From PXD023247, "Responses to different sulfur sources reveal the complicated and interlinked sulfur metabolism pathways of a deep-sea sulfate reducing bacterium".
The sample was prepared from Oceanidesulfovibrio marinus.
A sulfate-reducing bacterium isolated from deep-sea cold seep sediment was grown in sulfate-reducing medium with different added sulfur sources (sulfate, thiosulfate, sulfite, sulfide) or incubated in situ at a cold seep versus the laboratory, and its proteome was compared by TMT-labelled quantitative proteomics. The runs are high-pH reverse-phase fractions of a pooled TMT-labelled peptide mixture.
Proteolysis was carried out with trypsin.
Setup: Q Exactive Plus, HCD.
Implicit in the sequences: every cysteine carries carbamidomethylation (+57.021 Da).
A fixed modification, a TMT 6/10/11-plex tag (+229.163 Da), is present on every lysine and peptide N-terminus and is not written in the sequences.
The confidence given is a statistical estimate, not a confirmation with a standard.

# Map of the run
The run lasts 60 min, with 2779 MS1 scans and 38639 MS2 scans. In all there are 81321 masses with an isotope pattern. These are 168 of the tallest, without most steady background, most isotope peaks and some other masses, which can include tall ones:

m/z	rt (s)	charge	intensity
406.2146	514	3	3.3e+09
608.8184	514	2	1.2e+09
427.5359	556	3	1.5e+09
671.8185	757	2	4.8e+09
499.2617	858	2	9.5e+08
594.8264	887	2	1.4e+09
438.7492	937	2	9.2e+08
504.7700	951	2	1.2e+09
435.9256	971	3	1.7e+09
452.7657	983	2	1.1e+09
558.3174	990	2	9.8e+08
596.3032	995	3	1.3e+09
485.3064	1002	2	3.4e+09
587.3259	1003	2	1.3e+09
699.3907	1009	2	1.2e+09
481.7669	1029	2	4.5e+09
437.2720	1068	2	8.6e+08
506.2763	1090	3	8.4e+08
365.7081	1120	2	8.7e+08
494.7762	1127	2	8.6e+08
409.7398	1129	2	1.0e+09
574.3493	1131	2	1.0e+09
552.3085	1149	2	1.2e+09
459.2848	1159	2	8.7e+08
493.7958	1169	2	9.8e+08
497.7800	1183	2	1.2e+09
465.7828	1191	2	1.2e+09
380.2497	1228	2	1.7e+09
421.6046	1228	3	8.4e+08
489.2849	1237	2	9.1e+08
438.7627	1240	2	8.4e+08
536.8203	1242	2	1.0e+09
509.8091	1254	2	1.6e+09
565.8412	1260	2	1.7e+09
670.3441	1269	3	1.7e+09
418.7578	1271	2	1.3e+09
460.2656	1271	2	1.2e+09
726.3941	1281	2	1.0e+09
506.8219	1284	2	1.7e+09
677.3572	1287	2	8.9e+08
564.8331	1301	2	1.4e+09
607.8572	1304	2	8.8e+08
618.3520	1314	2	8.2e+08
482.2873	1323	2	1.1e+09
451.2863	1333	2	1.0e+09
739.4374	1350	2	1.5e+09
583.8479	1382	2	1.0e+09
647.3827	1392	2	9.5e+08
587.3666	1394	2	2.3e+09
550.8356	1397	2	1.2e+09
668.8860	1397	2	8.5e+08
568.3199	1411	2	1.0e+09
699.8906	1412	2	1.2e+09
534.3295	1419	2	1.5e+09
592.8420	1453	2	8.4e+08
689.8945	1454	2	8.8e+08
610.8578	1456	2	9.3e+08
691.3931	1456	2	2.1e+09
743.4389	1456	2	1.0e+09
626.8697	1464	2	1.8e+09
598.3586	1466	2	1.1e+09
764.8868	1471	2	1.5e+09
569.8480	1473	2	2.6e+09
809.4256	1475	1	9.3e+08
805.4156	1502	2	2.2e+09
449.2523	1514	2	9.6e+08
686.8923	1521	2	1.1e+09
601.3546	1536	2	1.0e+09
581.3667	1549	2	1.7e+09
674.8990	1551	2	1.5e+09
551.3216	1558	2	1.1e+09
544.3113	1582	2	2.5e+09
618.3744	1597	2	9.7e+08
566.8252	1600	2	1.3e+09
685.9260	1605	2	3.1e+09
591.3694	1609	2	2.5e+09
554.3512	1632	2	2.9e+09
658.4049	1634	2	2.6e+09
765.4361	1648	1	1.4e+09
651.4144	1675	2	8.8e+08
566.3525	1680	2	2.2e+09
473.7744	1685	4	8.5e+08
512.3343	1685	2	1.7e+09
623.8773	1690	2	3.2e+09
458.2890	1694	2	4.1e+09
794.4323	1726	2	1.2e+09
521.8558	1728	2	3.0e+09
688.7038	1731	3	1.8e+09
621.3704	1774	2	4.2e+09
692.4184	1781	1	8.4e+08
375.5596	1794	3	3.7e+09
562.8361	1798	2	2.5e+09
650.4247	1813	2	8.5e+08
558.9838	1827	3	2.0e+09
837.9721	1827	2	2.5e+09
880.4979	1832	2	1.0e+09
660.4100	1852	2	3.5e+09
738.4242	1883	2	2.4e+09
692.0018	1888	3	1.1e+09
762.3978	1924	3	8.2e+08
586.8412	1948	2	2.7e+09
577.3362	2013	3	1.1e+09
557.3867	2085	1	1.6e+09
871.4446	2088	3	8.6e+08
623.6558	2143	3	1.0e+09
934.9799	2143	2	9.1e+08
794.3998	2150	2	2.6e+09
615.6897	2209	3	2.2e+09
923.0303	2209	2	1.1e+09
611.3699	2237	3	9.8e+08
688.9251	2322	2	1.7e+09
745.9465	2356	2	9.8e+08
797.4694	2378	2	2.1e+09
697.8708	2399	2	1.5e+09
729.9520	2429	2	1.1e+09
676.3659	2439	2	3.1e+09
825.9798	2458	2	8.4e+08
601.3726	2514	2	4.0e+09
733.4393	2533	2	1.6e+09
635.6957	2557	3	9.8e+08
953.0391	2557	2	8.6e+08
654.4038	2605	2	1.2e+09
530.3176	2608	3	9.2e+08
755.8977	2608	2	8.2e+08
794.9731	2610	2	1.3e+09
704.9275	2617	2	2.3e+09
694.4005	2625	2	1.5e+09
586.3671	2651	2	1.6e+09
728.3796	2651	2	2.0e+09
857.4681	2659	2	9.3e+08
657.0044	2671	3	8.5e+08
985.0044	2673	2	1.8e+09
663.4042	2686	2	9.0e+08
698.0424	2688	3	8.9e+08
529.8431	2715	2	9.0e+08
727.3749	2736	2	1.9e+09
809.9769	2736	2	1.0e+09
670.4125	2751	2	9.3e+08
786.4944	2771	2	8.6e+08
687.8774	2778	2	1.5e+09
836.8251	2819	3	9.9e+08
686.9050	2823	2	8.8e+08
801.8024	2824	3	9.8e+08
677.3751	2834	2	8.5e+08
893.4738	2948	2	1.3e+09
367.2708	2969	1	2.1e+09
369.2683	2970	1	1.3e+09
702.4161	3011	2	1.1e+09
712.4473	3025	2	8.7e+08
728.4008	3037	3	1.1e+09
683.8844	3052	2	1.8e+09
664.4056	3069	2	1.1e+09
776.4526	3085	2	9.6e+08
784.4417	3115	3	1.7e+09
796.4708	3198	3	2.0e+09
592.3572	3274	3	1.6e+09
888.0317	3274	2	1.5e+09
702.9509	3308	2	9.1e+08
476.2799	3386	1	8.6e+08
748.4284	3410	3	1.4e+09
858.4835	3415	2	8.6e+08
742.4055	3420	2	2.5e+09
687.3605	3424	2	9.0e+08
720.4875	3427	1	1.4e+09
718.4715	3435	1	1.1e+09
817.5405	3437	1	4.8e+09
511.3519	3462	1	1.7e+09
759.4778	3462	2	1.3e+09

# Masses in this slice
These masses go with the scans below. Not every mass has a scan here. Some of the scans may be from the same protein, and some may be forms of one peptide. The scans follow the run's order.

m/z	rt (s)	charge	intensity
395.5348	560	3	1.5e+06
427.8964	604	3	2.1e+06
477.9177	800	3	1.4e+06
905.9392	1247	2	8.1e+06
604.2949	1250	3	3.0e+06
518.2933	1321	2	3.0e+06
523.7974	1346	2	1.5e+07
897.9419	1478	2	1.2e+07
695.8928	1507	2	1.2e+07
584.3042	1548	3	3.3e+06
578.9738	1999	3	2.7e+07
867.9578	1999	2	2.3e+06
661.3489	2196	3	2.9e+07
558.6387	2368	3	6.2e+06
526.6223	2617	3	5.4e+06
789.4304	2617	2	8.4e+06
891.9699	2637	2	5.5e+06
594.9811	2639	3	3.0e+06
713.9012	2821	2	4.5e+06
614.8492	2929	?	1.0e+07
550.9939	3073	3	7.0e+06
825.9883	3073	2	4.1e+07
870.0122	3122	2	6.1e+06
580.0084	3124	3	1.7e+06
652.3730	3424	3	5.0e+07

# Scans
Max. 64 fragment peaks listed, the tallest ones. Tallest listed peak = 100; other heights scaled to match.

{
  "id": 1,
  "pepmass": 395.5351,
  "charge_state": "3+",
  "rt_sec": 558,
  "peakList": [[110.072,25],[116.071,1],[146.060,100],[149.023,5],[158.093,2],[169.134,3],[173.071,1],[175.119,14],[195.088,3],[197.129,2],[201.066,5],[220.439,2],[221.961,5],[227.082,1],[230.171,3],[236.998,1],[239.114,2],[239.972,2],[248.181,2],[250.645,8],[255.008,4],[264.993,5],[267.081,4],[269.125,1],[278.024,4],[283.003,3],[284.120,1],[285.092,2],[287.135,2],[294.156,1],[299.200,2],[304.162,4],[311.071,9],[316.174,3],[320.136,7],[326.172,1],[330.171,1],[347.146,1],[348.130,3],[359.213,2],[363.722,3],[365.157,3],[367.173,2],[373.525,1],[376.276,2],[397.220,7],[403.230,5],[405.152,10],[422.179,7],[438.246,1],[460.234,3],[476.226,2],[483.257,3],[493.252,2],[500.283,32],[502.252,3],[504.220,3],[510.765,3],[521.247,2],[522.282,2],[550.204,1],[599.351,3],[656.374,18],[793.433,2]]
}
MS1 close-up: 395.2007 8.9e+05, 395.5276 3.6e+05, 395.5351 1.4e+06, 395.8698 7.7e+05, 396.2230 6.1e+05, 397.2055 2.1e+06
Fragment annotation: nothing assigned
Leading candidate: unassigned

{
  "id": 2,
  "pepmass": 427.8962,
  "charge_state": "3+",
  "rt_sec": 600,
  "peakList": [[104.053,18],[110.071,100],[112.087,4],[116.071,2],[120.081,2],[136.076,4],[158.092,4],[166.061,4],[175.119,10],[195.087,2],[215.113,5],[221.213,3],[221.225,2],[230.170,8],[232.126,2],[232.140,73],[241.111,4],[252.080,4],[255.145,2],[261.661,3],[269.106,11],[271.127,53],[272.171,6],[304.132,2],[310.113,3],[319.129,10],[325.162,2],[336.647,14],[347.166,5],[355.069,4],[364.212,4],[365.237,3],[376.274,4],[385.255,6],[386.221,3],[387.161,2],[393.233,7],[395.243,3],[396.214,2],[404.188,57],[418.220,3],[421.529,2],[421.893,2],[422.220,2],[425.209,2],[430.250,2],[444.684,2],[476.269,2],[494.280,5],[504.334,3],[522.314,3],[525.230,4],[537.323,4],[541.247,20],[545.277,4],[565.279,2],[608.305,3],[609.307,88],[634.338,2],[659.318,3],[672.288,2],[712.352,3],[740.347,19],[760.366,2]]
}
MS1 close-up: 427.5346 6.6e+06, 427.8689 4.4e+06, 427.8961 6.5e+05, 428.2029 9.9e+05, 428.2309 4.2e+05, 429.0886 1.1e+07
Fragment annotation:
ion	m/z
y1	175.119
y2	272.171
y3	385.255
y4	522.314
y4^2	261.661
b2	430.250
b3	545.277
b4	659.318
b5	760.366
y1-NH3	158.092
y2-NH3	255.145
precursor-H2O^3	421.893
precursor-NH3^3	422.220
H immonium	110.071
R-NH3 immonium	112.087
cleaved tag	230.170
Leading candidate: AEDNTHIPR, 0.99
Probably mixed in: YTDMHGDGR, charge 3, m/z 427.53; its peaks: y2 232.140, y3 347.166, y4 404.188, b2 494.280, y5 541.247, b3 609.307, y6 672.288, b4 740.347

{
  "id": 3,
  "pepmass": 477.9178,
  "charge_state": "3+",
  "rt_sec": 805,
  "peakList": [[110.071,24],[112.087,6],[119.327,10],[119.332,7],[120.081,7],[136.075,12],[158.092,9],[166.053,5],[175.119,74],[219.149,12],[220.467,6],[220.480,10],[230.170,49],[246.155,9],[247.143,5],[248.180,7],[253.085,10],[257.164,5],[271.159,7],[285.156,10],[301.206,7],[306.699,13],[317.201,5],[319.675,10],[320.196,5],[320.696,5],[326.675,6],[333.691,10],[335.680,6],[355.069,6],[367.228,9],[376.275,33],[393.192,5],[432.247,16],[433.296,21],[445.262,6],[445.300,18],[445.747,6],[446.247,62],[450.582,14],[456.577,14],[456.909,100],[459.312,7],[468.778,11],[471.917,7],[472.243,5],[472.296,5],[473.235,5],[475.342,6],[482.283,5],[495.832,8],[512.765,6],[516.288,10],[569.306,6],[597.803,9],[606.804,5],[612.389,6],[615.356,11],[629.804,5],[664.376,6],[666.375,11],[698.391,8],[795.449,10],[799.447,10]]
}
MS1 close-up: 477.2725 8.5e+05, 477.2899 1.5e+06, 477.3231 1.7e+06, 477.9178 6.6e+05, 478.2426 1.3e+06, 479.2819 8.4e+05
Fragment annotation:
ion	m/z
y1	175.119
y4	516.288
y5	615.356
b1	301.206
b2	432.247
b3	569.306
b3^2	285.156
b4^2	335.680
y1-NH3	158.092
y6-CH4SO	698.391
b4-H2O^2	326.675
precursor-H2O^3	471.917
precursor-NH3^3	472.243
H immonium	110.071
R-NH3 immonium	112.087
cleaved tag	230.170
Leading candidate: AMHTM[+15.9949]VNNLR, 0.99

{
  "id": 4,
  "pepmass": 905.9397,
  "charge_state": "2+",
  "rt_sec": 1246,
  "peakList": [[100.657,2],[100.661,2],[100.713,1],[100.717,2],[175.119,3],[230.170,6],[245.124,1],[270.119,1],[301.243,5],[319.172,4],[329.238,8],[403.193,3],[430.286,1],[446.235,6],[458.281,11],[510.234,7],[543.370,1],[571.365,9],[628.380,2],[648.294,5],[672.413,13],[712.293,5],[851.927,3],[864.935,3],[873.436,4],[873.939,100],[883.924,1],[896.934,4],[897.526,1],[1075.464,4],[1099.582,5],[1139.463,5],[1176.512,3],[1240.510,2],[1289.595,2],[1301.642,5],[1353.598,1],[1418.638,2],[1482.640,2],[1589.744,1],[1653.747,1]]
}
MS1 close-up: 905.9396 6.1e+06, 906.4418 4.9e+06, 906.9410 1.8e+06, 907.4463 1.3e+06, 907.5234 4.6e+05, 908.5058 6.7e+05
Fragment annotation:
ion	m/z
y1	175.119
y4	510.234
y6	712.293
y10	1139.463
y11	1240.510
y12	1353.598
y13	1482.640
b1	329.238
b2	458.281
b3	571.365
b4	672.413
b6	897.526
b8	1099.582
b10	1301.642
y2-NH3	245.124
y4-CH4SO	446.235
y6-CH4SO	648.294
y10-CH4SO	1075.464
y11-CH4SO	1176.512
y12-CH4SO	1289.595
y13-CH4SO	1418.638
a1	301.243
a2	430.286
a3	543.370
precursor-CH4SO^2	873.939
precursor-H2O^2	896.934
cleaved tag	230.170
Leading candidate: VEITPQSDSDTM[+15.9949]SR, 0.99

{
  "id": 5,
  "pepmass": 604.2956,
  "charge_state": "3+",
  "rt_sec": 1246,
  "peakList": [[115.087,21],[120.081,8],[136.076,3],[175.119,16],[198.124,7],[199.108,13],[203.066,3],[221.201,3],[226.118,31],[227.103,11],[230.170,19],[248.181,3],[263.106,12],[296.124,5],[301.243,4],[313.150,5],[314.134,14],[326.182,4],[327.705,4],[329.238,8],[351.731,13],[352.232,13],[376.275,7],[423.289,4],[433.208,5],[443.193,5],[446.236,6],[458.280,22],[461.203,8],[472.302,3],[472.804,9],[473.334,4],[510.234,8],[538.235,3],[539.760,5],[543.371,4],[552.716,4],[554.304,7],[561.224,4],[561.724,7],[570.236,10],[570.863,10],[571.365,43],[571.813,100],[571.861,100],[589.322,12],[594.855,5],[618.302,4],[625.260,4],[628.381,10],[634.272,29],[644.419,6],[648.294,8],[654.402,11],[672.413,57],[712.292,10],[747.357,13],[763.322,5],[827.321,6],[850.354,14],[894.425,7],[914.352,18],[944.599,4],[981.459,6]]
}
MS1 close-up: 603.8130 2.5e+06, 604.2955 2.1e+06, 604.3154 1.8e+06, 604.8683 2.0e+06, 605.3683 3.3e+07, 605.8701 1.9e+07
The same neutral mass as scan 4, in a different charge state and at about the same time. The peaks in common include scan 4's b1, b2, b3, b4, y1, y4 and y6.
Fragment annotation:
ion	m/z
y1	175.119
y4	510.234
y5	625.260
y6	712.292
y7	827.321
y8	914.352
y10^2	570.236
b1	329.238
b2	458.280
b3	571.365
b4	672.413
y4-CH4SO	446.236
y6-CH4SO	648.294
y7-CH4SO	763.322
y8-CH4SO	850.354
y10-CH4SO^2	538.235
y10-H2O^2	561.224
y10-NH3^2	561.724
b4-H2O	654.402
a1	301.243
a3	543.371
a4	644.419
internal-PQS	313.150
cleaved tag	230.170
Leading candidate: VEITPQSDSDTM[+15.9949]SR, 0.99

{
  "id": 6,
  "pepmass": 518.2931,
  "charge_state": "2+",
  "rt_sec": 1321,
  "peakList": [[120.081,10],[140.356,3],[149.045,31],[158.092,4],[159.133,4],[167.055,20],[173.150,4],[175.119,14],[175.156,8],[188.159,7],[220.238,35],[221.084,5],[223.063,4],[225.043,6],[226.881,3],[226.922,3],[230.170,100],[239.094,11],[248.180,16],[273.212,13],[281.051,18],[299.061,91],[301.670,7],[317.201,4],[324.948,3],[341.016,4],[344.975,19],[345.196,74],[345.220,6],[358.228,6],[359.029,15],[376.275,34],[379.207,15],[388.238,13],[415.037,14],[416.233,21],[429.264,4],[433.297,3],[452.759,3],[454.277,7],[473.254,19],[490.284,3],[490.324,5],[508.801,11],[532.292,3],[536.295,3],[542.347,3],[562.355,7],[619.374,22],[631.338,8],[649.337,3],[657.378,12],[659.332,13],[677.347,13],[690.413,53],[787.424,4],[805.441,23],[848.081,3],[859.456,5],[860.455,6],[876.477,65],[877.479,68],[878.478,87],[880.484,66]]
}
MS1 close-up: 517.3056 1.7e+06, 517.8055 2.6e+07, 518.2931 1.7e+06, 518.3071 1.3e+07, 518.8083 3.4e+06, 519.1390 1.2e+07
Fragment annotation:
ion	m/z
y1	175.119
y3	379.207
b1	358.228
b2	429.264
b3	542.347
b4	657.378
y1-NH3	158.092
F immonium	120.081
cleaved tag	230.170
Leading candidate: QAIDGFR, 0.45

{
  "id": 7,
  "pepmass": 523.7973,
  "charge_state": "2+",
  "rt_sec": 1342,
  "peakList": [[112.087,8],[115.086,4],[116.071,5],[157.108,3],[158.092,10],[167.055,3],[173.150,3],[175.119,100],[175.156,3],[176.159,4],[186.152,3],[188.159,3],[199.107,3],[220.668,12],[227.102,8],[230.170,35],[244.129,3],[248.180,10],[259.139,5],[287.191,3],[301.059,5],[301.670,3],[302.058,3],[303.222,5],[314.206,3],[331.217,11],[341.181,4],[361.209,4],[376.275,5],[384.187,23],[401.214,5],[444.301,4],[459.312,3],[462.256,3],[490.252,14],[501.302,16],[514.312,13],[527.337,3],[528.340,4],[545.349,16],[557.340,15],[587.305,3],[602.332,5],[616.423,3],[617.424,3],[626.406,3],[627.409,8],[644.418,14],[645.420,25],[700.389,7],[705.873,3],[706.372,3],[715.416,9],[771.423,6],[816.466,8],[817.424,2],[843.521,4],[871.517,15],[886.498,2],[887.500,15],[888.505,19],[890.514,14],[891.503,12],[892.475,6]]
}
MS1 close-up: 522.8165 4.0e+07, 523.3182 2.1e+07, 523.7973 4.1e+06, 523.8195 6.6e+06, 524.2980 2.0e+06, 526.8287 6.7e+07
Fragment annotation:
ion	m/z
y1	175.119
y5	557.340
b1	361.209
b2	490.252
b3	587.305
b4	700.389
b5	771.423
y1-H2O	157.108
y1-NH3	158.092
y2-NH3	259.139
a2	462.256
R-NH3 immonium	112.087
cleaved tag	230.170
Leading candidate: MEPLATR, 0.98

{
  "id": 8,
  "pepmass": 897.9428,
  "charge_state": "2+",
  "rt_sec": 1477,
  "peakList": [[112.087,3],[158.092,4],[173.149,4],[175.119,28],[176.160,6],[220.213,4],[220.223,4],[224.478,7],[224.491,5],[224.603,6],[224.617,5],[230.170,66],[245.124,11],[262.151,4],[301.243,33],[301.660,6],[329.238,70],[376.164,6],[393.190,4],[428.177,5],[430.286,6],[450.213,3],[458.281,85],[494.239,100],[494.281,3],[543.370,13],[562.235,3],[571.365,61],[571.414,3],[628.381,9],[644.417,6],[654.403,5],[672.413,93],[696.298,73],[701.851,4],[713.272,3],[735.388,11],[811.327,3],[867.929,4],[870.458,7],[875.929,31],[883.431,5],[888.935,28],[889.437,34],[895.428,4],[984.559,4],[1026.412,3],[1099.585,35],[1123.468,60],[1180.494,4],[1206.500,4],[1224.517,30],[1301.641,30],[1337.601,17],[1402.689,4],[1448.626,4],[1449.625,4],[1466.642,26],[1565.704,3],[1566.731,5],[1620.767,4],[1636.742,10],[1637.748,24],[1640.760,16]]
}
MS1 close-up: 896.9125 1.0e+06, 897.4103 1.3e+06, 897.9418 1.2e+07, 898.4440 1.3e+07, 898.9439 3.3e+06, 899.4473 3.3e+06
Relative to scan 4, this peptide measures about 15.99 Da lighter. Recurring here: scan 4's b1, b2, b3, b4, b8, b10 and y1. Shifted by that mass: scan 4's y4 to 494.239, y6 to 696.298, y10 to 1123.468, y11 to 1224.517, y12 to 1337.601.
Fragment annotation:
ion	m/z
y1	175.119
y2	262.151
y3	393.190
y4	494.239
y6	696.298
y7	811.327
y9	1026.412
y10	1123.468
y10^2	562.235
y11	1224.517
y12	1337.601
y13	1466.642
b1	329.238
b2	458.281
b3	571.365
b4	672.413
b7	984.559
b8	1099.585
b10	1301.641
b11	1402.689
b13	1620.767
y1-NH3	158.092
y2-NH3	245.124
y3-NH3	376.164
y11-H2O	1206.500
y13-H2O	1448.626
y13-NH3	1449.625
b4-H2O	654.403
a1	301.243
a2	430.286
a3	543.370
a4	644.417
precursor-H2O^2	888.935
internal-PQSD	428.177
R-NH3 immonium	112.087
cleaved tag	230.170
precursor-H2O^2 M+1	889.437
Leading candidate: VEITPQSDSDTMSR, 0.99

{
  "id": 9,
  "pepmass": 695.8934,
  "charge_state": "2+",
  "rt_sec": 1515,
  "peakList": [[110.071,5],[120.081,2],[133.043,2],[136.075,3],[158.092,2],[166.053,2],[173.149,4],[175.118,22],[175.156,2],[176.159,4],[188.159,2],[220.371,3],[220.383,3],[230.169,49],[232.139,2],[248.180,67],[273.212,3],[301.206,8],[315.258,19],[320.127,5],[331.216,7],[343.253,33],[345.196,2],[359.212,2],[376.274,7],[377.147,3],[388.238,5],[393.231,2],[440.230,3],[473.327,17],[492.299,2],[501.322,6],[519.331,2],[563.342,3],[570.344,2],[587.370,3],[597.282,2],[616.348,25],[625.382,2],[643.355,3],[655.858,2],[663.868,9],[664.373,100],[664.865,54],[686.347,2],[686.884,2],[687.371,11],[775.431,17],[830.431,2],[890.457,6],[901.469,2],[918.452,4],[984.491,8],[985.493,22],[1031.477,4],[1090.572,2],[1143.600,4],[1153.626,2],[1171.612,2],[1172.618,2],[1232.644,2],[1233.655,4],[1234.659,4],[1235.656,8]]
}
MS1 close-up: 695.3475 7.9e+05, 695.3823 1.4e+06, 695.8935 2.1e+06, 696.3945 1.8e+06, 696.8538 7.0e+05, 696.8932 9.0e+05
Fragment annotation:
ion	m/z
y1	376.274
y2	473.327
y3	587.370
y5	775.431
y6	890.457
y8	1090.572
b1	301.206
b2	388.238
b3	501.322
b4	616.348
b7	918.452
y3-NH3	570.344
a1	273.212
precursor-H2O^2	686.884
precursor-NH3^2	687.371
cleaved tag	230.169
Leading candidate: ASLN[+0.9840]GMNPK, 0.99

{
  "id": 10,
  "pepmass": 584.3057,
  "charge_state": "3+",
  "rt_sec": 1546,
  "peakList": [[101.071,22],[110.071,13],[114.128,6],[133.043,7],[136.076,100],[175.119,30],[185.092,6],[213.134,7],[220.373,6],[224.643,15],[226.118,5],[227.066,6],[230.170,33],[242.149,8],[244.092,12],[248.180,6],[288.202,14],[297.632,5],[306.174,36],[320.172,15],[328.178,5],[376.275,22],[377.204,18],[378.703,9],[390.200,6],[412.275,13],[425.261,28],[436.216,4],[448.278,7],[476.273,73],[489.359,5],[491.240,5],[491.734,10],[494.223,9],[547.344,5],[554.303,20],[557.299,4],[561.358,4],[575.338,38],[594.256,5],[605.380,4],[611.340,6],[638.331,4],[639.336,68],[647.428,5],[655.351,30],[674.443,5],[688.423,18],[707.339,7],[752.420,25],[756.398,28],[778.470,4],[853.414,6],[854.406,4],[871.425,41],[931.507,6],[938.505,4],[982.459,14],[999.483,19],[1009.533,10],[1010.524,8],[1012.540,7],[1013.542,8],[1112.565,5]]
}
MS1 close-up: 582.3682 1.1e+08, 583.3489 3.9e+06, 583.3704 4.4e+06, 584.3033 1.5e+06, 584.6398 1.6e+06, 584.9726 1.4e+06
Fragment annotation:
ion	m/z
y1	175.119
y2	288.202
y3	425.261
y3^2	213.134
y4	554.303
y5	655.351
y5^2	328.178
y6	756.398
y6^2	378.703
y7	871.425
y7^2	436.216
y8	999.483
y9	1112.565
b1	377.204
b2	476.273
b3	639.336
b4	752.420
y7-H2O	853.414
y7-NH3	854.406
y8-NH3	982.459
y8-H2O^2	491.240
y8-NH3^2	491.734
b2-CH4SO	412.275
b3-CH4SO	575.338
b4-CH4SO	688.423
b6-CH4SO	931.507
a2	448.278
a3	611.340
internal-LQ	242.149
internal-QD	244.092
Q immonium	101.071
H immonium	110.071
Y immonium	136.076
cleaved tag	230.170
Leading candidate: M[+15.9949]VYLQDTTEHLR, 0.99

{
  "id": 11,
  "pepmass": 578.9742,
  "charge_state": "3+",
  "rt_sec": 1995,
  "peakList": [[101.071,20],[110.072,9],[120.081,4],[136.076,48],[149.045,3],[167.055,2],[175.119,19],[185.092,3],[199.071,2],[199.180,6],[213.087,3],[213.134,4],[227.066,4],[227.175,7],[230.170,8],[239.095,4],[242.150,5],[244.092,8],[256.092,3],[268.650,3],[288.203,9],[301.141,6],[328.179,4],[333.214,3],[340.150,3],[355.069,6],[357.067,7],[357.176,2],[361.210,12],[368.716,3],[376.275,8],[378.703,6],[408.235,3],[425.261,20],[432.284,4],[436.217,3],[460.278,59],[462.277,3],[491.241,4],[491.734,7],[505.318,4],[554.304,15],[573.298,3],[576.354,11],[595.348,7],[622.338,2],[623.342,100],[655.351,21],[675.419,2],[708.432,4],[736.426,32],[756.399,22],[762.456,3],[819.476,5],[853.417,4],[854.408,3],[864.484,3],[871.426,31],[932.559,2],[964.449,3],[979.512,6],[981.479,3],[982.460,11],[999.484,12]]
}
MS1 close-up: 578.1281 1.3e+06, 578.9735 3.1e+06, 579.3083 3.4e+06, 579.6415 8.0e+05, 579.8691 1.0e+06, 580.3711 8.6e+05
Compared with scan 10, this peptide measures about 15.99 Da lighter. Recurring here: scan 10's y4, y5, y5^2, y6, y6^2, y7, y7^2 and y8. Shifted by that mass: that scan's b1 to 361.210, b2 to 460.278, b3 to 623.342, b4 to 736.426.
Fragment annotation:
ion	m/z
y1	175.119
y2	288.203
y3	425.261
y3^2	213.134
y4	554.304
y5	655.351
y5^2	328.179
y6	756.399
y6^2	378.703
y7	871.426
y7^2	436.217
y8	999.484
b1	361.210
b2	460.278
b3	623.342
b4	736.426
b5	864.484
b6	979.512
y3-NH3	408.235
y4-H2O^2	268.650
y7-H2O	853.417
y8-H2O	981.479
y8-NH3	982.460
y8-H2O^2	491.241
y8-NH3^2	491.734
a1	333.214
a2	432.284
a3	595.348
a4	708.432
precursor-NH3^3	573.298
internal-LQ	242.150
internal-QD	244.092
internal-LQD	357.176
Q immonium	101.071
H immonium	110.072
Y immonium	136.076
cleaved tag	230.170
Leading candidate: MVYLQDTTEHLR, 0.99

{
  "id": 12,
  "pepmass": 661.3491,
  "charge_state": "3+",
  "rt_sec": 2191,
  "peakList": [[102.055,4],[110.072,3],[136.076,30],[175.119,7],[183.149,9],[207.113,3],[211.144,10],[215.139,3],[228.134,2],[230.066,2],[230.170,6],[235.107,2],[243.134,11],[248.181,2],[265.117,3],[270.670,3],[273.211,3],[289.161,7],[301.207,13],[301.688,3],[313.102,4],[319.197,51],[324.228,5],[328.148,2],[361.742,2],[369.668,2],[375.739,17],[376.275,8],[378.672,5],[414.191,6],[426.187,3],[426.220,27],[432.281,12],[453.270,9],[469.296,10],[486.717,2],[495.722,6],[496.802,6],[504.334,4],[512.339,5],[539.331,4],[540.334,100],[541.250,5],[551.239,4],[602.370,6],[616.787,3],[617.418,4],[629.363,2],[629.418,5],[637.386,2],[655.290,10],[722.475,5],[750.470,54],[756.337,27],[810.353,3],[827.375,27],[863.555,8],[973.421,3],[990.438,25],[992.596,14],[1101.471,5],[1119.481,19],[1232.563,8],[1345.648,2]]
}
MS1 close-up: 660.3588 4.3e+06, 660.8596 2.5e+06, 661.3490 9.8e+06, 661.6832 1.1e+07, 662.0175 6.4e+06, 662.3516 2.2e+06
Fragment annotation:
ion	m/z
y1	175.119
y2	289.161
y3	426.220
y4	541.250
y5	655.290
y5^2	328.148
y6	756.337
y6^2	378.672
y7	827.375
y7^2	414.191
y8	990.438
y8^2	495.722
y9	1119.481
y10	1232.563
y10^2	616.787
y11	1345.648
b1	301.207
b3	469.296
b4	540.334
b5	637.386
b6	750.470
b7	863.555
b8	992.596
y6-H2O^2	369.668
y7-NH3	810.353
y8-H2O^2	486.717
y9-H2O	1101.471
y9-H2O^2	551.239
a1	273.211
a4	512.339
a6	722.475
internal-PL-CO	183.149
internal-YA-CO	207.113
internal-PL	211.144
internal-LE-CO	215.139
internal-YA	235.107
internal-LE	243.134
internal-PLL	324.228
internal-PLLE	453.270
E immonium	102.055
H immonium	110.072
Y immonium	136.076
cleaved tag	230.170
Leading candidate: APAAPLLEYATNDHNR, 0.99

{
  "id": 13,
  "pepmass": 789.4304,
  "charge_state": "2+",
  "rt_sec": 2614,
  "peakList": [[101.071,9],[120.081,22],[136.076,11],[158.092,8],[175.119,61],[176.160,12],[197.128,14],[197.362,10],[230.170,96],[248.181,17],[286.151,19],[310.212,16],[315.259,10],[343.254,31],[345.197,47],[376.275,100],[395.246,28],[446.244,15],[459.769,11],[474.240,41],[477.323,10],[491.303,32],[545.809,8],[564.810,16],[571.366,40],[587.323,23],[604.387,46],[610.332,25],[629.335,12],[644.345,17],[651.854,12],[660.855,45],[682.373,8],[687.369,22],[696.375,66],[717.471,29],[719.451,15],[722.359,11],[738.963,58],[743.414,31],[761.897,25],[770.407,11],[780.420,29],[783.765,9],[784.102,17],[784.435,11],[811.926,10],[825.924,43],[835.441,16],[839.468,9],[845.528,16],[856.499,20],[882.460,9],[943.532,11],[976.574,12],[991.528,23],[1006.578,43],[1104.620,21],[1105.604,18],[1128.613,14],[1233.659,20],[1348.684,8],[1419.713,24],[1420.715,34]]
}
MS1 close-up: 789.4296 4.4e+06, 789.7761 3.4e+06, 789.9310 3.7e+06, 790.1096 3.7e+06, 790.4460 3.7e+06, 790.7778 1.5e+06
Fragment annotation:
ion	m/z
y1	175.119
y6	722.359
y7	835.441
y9	991.528
y10	1104.620
y11	1233.659
b1	345.197
b2	474.240
b3	587.323
b4	644.345
b5	743.414
b6	856.499
b7	943.532
b9	1128.613
y1-NH3	158.092
y2-NH3	286.151
a2	446.244
precursor-H2O^2	780.420
Q immonium	101.071
F immonium	120.081
cleaved tag	230.170
Leading candidate: DELGVLSNAFQR, 0.99
Probably mixed in: SKDEATETAMQLLDK, charge 3, m/z 789.77; its peaks: y1 376.275, y2 491.303, y3 604.387, y4 717.471, y5 845.528, y6 976.574

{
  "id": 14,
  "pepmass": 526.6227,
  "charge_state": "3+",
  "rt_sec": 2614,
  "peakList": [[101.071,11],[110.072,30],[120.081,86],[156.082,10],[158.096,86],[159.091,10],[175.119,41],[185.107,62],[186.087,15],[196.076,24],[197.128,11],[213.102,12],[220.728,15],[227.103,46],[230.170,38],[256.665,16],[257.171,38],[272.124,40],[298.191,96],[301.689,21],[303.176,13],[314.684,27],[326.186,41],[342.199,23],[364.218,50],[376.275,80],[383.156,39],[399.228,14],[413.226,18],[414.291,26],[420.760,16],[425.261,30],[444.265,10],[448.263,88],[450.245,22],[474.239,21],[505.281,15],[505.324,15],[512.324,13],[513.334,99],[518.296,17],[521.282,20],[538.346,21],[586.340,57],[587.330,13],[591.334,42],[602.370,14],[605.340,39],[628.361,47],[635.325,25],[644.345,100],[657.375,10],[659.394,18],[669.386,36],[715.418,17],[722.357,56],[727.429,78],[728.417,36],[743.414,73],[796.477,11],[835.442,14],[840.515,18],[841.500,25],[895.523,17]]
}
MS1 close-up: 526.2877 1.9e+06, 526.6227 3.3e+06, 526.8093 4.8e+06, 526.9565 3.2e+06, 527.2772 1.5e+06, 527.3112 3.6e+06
Same neutral mass as scan 13, in a different charge state and at about the same time. The peaks in common include scan 13's b2, b4, b5, y1, y6 and y7.
Fragment annotation:
ion	m/z
y1	175.119
y2	303.176
y3	450.245
y4	521.282
y5	635.325
y6	722.357
y7	835.442
b2	474.239
b4	644.345
b5	743.414
a5	715.418
Q immonium	101.071
F immonium	120.081
cleaved tag	230.170
Leading candidate: DELGVLSNAFQR, 0.99

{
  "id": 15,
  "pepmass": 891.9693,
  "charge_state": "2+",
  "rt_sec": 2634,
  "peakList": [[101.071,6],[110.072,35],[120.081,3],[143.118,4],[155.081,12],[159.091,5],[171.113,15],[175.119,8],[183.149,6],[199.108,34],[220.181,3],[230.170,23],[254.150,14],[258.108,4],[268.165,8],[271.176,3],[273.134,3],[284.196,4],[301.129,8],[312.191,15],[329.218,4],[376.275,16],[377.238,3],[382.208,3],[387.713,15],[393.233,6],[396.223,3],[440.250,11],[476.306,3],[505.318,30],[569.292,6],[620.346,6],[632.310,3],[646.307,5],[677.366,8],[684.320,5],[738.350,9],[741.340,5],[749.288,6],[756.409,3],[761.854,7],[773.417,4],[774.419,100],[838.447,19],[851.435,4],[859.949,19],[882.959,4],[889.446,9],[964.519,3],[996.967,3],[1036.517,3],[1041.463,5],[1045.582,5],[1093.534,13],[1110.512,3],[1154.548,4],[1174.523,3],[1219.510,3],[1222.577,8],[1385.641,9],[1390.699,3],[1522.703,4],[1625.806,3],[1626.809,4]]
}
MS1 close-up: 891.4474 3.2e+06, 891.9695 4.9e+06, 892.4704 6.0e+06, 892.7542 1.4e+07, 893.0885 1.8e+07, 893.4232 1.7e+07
Fragment annotation:
ion	m/z
y1	175.119
y9	1045.582
y12	1390.699
b1	393.233
b4	738.350
b5	851.435
b6	964.519
y2-NH3	271.176
precursor-H2O^2	882.959
Q immonium	101.071
cleaved tag	230.170
Leading candidate: YTEDIIQGMSQIR, 0.90

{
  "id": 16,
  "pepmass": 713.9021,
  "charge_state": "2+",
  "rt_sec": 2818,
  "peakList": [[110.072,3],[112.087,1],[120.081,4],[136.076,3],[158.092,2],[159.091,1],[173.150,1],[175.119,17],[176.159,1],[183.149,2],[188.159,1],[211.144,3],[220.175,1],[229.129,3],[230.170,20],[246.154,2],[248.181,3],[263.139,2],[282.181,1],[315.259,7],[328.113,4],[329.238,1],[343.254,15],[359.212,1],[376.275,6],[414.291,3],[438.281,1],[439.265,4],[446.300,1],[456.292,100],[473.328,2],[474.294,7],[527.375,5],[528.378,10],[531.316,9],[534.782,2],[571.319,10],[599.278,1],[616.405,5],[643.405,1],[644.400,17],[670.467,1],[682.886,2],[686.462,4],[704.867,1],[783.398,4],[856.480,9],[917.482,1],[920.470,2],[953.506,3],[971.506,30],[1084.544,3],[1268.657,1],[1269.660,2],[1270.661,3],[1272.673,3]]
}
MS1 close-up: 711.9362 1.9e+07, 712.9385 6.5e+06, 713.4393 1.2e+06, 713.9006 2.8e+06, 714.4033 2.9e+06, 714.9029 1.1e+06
Fragment annotation:
ion	m/z
y1	175.119
y2	246.154
y4	456.292
y5	571.319
y7	783.398
y9	953.506
y10	1084.544
b1	343.254
b2	474.294
b3	531.316
b4	644.400
b6	856.480
b7	971.506
y1-NH3	158.092
y2-NH3	229.129
y4-H2O	438.281
y4-NH3	439.265
a1	315.259
a2	446.300
a4	616.405
internal-LP-CO	183.149
internal-LP	211.144
internal-PLA	282.181
internal-PDD	328.113
R-NH3 immonium	112.087
cleaved tag	230.170
Leading candidate: LMGLPDDPLAR, 0.99

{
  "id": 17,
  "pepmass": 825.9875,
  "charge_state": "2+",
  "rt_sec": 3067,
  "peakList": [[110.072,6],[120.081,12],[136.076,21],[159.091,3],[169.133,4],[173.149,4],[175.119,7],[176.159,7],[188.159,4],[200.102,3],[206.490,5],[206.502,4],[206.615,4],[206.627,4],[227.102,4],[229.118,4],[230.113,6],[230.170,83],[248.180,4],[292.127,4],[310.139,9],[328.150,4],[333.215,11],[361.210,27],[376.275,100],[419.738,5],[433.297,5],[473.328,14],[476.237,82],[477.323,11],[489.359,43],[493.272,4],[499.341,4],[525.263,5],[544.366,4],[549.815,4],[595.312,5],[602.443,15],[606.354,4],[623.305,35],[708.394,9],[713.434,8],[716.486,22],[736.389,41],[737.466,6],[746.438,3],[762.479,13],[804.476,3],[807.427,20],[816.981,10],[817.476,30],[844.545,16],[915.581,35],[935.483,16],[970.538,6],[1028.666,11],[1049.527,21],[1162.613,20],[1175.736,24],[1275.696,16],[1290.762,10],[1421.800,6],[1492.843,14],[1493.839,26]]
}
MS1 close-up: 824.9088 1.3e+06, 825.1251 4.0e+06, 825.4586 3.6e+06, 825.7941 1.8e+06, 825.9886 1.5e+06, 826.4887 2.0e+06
Fragment annotation:
ion	m/z
y1	376.275
y2	489.359
y3	602.443
y4	716.486
y5	844.545
y6	915.581
y7	1028.666
y8	1175.736
y9	1290.762
b1	361.210
b2	476.237
b3	623.305
b4	736.389
b5	807.427
b6	935.483
b7	1049.527
b8	1162.613
b9	1275.696
a1	333.215
a3	595.312
a4	708.394
precursor-H2O^2	816.981
precursor-NH3^2	817.476
internal-AQ	200.102
F immonium	120.081
cleaved tag	230.170
Leading candidate: MDFIAQNIIK, 0.99

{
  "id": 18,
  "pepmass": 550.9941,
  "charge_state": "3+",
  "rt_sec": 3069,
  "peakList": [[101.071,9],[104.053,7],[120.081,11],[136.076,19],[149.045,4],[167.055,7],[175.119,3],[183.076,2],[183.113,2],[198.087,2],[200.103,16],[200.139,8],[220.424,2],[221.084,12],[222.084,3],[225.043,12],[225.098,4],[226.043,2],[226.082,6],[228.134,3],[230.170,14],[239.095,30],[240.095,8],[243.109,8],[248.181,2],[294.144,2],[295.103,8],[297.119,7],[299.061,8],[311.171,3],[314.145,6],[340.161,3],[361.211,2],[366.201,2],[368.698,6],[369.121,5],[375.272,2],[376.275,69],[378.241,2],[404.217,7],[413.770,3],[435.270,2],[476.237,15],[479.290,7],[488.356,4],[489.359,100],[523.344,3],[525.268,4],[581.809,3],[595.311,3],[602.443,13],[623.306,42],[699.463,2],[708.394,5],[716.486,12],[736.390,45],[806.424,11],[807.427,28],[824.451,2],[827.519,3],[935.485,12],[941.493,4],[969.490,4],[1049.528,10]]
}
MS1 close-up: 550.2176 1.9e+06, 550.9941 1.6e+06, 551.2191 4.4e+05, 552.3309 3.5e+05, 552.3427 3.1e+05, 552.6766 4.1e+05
The same neutral mass as scan 17, in a different charge state and at about the same time. Recurring here: scan 17's b4, b5, b6, b7, y1, y2, y3 and y4.
Fragment annotation:
ion	m/z
y1	376.275
y2	489.359
y3	602.443
y4	716.486
b1	361.211
b2	476.237
b3	623.306
b4	736.390
b5	807.427
b6	935.485
b7	1049.528
y4-NH3	699.463
y5-NH3	827.519
a3	595.311
a4	708.394
internal-AQ	200.103
internal-NI-CO	200.139
internal-NI	228.134
internal-QN	243.109
internal-AQN	314.145
Q immonium	101.071
M immonium	104.053
F immonium	120.081
cleaved tag	230.170
Leading candidate: MDFIAQNIIK, 0.99

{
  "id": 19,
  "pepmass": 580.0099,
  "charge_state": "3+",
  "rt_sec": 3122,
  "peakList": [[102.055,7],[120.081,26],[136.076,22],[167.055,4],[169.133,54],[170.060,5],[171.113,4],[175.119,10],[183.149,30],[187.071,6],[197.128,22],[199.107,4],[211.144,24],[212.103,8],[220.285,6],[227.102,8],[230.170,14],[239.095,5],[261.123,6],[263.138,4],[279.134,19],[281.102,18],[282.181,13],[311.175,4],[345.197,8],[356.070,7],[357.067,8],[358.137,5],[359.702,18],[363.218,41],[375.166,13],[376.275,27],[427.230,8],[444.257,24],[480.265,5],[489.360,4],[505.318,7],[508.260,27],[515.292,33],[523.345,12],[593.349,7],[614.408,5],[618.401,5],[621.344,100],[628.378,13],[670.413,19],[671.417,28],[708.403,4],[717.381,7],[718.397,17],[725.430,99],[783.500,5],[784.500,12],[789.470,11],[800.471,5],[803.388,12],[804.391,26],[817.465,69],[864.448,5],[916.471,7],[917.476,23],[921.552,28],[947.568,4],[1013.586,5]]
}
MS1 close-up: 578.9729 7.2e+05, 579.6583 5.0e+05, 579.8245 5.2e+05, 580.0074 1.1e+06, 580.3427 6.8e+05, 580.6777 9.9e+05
Fragment annotation:
ion	m/z
y1	175.119
y4	444.257
y5	515.292
y6	628.378
y7	725.430
y7^2	363.218
y9	921.552
b1	345.197
b2	508.260
b3	621.344
b4	718.397
b5	817.465
b7	1013.586
y4-NH3	427.230
y7-NH3	708.403
a2	480.265
a3	593.349
a5	789.470
internal-PV-CO	169.133
internal-PT-CO	171.113
internal-LP-CO	183.149
internal-PV	197.128
internal-PT	199.107
internal-LP	211.144
internal-PLA	282.181
Y immonium	136.076
cleaved tag	230.170
Leading candidate: DYLPVPVPLAPTAR, 0.99

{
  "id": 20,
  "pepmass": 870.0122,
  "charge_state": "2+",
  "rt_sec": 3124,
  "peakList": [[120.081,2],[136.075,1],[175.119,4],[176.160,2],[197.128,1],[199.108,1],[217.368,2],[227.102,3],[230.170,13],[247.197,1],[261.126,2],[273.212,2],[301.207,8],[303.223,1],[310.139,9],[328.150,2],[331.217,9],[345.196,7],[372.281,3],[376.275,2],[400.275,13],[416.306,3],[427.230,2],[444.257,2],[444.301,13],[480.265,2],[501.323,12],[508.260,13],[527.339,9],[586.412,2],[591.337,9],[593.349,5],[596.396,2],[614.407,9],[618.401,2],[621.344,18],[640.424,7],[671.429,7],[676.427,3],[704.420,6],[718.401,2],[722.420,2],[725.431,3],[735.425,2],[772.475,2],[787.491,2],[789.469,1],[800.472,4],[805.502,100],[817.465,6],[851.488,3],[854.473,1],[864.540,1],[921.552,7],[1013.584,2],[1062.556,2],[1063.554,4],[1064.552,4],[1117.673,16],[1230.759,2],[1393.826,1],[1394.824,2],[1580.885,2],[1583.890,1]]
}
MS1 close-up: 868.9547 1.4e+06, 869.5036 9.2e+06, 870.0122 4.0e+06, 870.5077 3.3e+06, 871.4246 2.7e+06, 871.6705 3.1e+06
Fragment annotation:
ion	m/z
y1	175.119
y4	444.257
y7	725.431
y9	921.552
y11	1117.673
y12	1230.759
y13	1393.826
b1	345.196
b2	508.260
b3	621.344
b4	718.401
b5	817.465
b7	1013.584
y4-NH3	427.230
a2	480.265
a3	593.349
a5	789.469
Y immonium	136.075
cleaved tag	230.170
y13 M+1	1394.824
Leading candidate: DYLPVPVPLAPTAR picked at isotope +1, 0.99

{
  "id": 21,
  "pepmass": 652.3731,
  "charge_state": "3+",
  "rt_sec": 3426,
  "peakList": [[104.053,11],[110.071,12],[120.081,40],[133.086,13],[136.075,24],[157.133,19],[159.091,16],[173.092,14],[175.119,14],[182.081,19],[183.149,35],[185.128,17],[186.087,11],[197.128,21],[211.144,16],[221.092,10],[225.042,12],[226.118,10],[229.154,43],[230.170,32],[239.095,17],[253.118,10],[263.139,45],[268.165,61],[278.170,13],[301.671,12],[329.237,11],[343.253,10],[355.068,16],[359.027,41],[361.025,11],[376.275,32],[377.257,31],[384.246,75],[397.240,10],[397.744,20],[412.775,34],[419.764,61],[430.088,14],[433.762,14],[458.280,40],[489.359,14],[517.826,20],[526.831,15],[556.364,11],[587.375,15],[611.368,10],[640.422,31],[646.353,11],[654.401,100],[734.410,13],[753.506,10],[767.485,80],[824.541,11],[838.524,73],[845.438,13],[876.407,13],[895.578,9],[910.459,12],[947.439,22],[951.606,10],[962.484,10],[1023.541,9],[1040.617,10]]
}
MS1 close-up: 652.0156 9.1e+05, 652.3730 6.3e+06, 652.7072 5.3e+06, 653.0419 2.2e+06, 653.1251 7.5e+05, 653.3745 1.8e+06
Fragment annotation:
ion	m/z
y1	175.119
y6	646.353
y8	876.407
y9	947.439
b4	640.422
b5	753.506
b6	824.541
b7	895.578
cleaved tag	230.170
Leading candidate: TLPVLAALADDASLAER, 0.90

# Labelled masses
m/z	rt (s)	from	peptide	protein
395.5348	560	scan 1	unlabelled	-
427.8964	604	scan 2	AEDNTHIPR	Tetratricopeptide repeat-containing protein (A0ABX6NLT9)
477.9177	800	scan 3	AMHTM[+15.9949]VNNLR	HAMP domain-containing protein (A0ABX6NFK4)
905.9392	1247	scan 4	VEITPQSDSDTM[+15.9949]SR	HAMP domain-containing protein (A0ABX6NFK4)
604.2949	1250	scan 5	VEITPQSDSDTM[+15.9949]SR	HAMP domain-containing protein (A0ABX6NFK4)
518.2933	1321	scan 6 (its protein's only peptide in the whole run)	QAIDGFR (only a guess)	DEAD/DEAH box helicase (A0ABX6NKZ1), if the peptide is right (rests on one peptide)
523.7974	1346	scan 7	MEPLATR	Tetratricopeptide repeat-containing protein (A0ABX6NLT9)
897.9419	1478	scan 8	VEITPQSDSDTMSR	HAMP domain-containing protein (A0ABX6NFK4)
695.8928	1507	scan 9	ASLN[+0.9840]GMNPK	Tetratricopeptide repeat-containing protein (A0ABX6NLT9)
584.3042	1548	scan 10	M[+15.9949]VYLQDTTEHLR	HAMP domain-containing protein (A0ABX6NFK4)
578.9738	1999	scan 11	MVYLQDTTEHLR	HAMP domain-containing protein (A0ABX6NFK4)
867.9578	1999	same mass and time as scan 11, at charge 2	MVYLQDTTEHLR	HAMP domain-containing protein (A0ABX6NFK4)
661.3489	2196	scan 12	APAAPLLEYATNDHNR	Tetratricopeptide repeat-containing protein (A0ABX6NLT9)
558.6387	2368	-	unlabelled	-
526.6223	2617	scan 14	DELGVLSNAFQR	HAMP domain-containing protein (A0ABX6NFK4)
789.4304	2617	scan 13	DELGVLSNAFQR	HAMP domain-containing protein (A0ABX6NFK4)
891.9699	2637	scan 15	YTEDIIQGMSQIR	HAMP domain-containing protein (A0ABX6NFK4)
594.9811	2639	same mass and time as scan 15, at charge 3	YTEDIIQGMSQIR	HAMP domain-containing protein (A0ABX6NFK4)
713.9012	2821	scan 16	LMGLPDDPLAR	Tetratricopeptide repeat-containing protein (A0ABX6NLT9)
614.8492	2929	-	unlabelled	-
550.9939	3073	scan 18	MDFIAQNIIK	HAMP domain-containing protein (A0ABX6NFK4)
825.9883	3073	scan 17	MDFIAQNIIK	HAMP domain-containing protein (A0ABX6NFK4)
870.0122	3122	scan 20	DYLPVPVPLAPTAR picked at isotope +1	Tetratricopeptide repeat-containing protein (A0ABX6NLT9)
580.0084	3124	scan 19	DYLPVPVPLAPTAR	Tetratricopeptide repeat-containing protein (A0ABX6NLT9)
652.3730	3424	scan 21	TLPVLAALADDASLAER	Tetratricopeptide repeat-containing protein (A0ABX6NLT9)

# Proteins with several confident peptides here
- Scans 2, 7, 9, 12, 16, 19, 20 and 21: 7 peptides of Tetratricopeptide repeat-containing protein (E8L03_17825, A0ABX6NLT9). These scans cover residues 159-172, 373-390, 507-523, 748-756, 929-937 and 1121-1136 of its 1228 residues.
- Scans 3, 4, 5, 8, 10, 11, 13, 14, 15, 17 and 18: 6 peptides of HAMP domain-containing protein (E8L03_09115, A0ABX6NFK4). These scans cover residues 148-159, 245-256, 278-301, 380-392 and 395-404 of its 582 residues.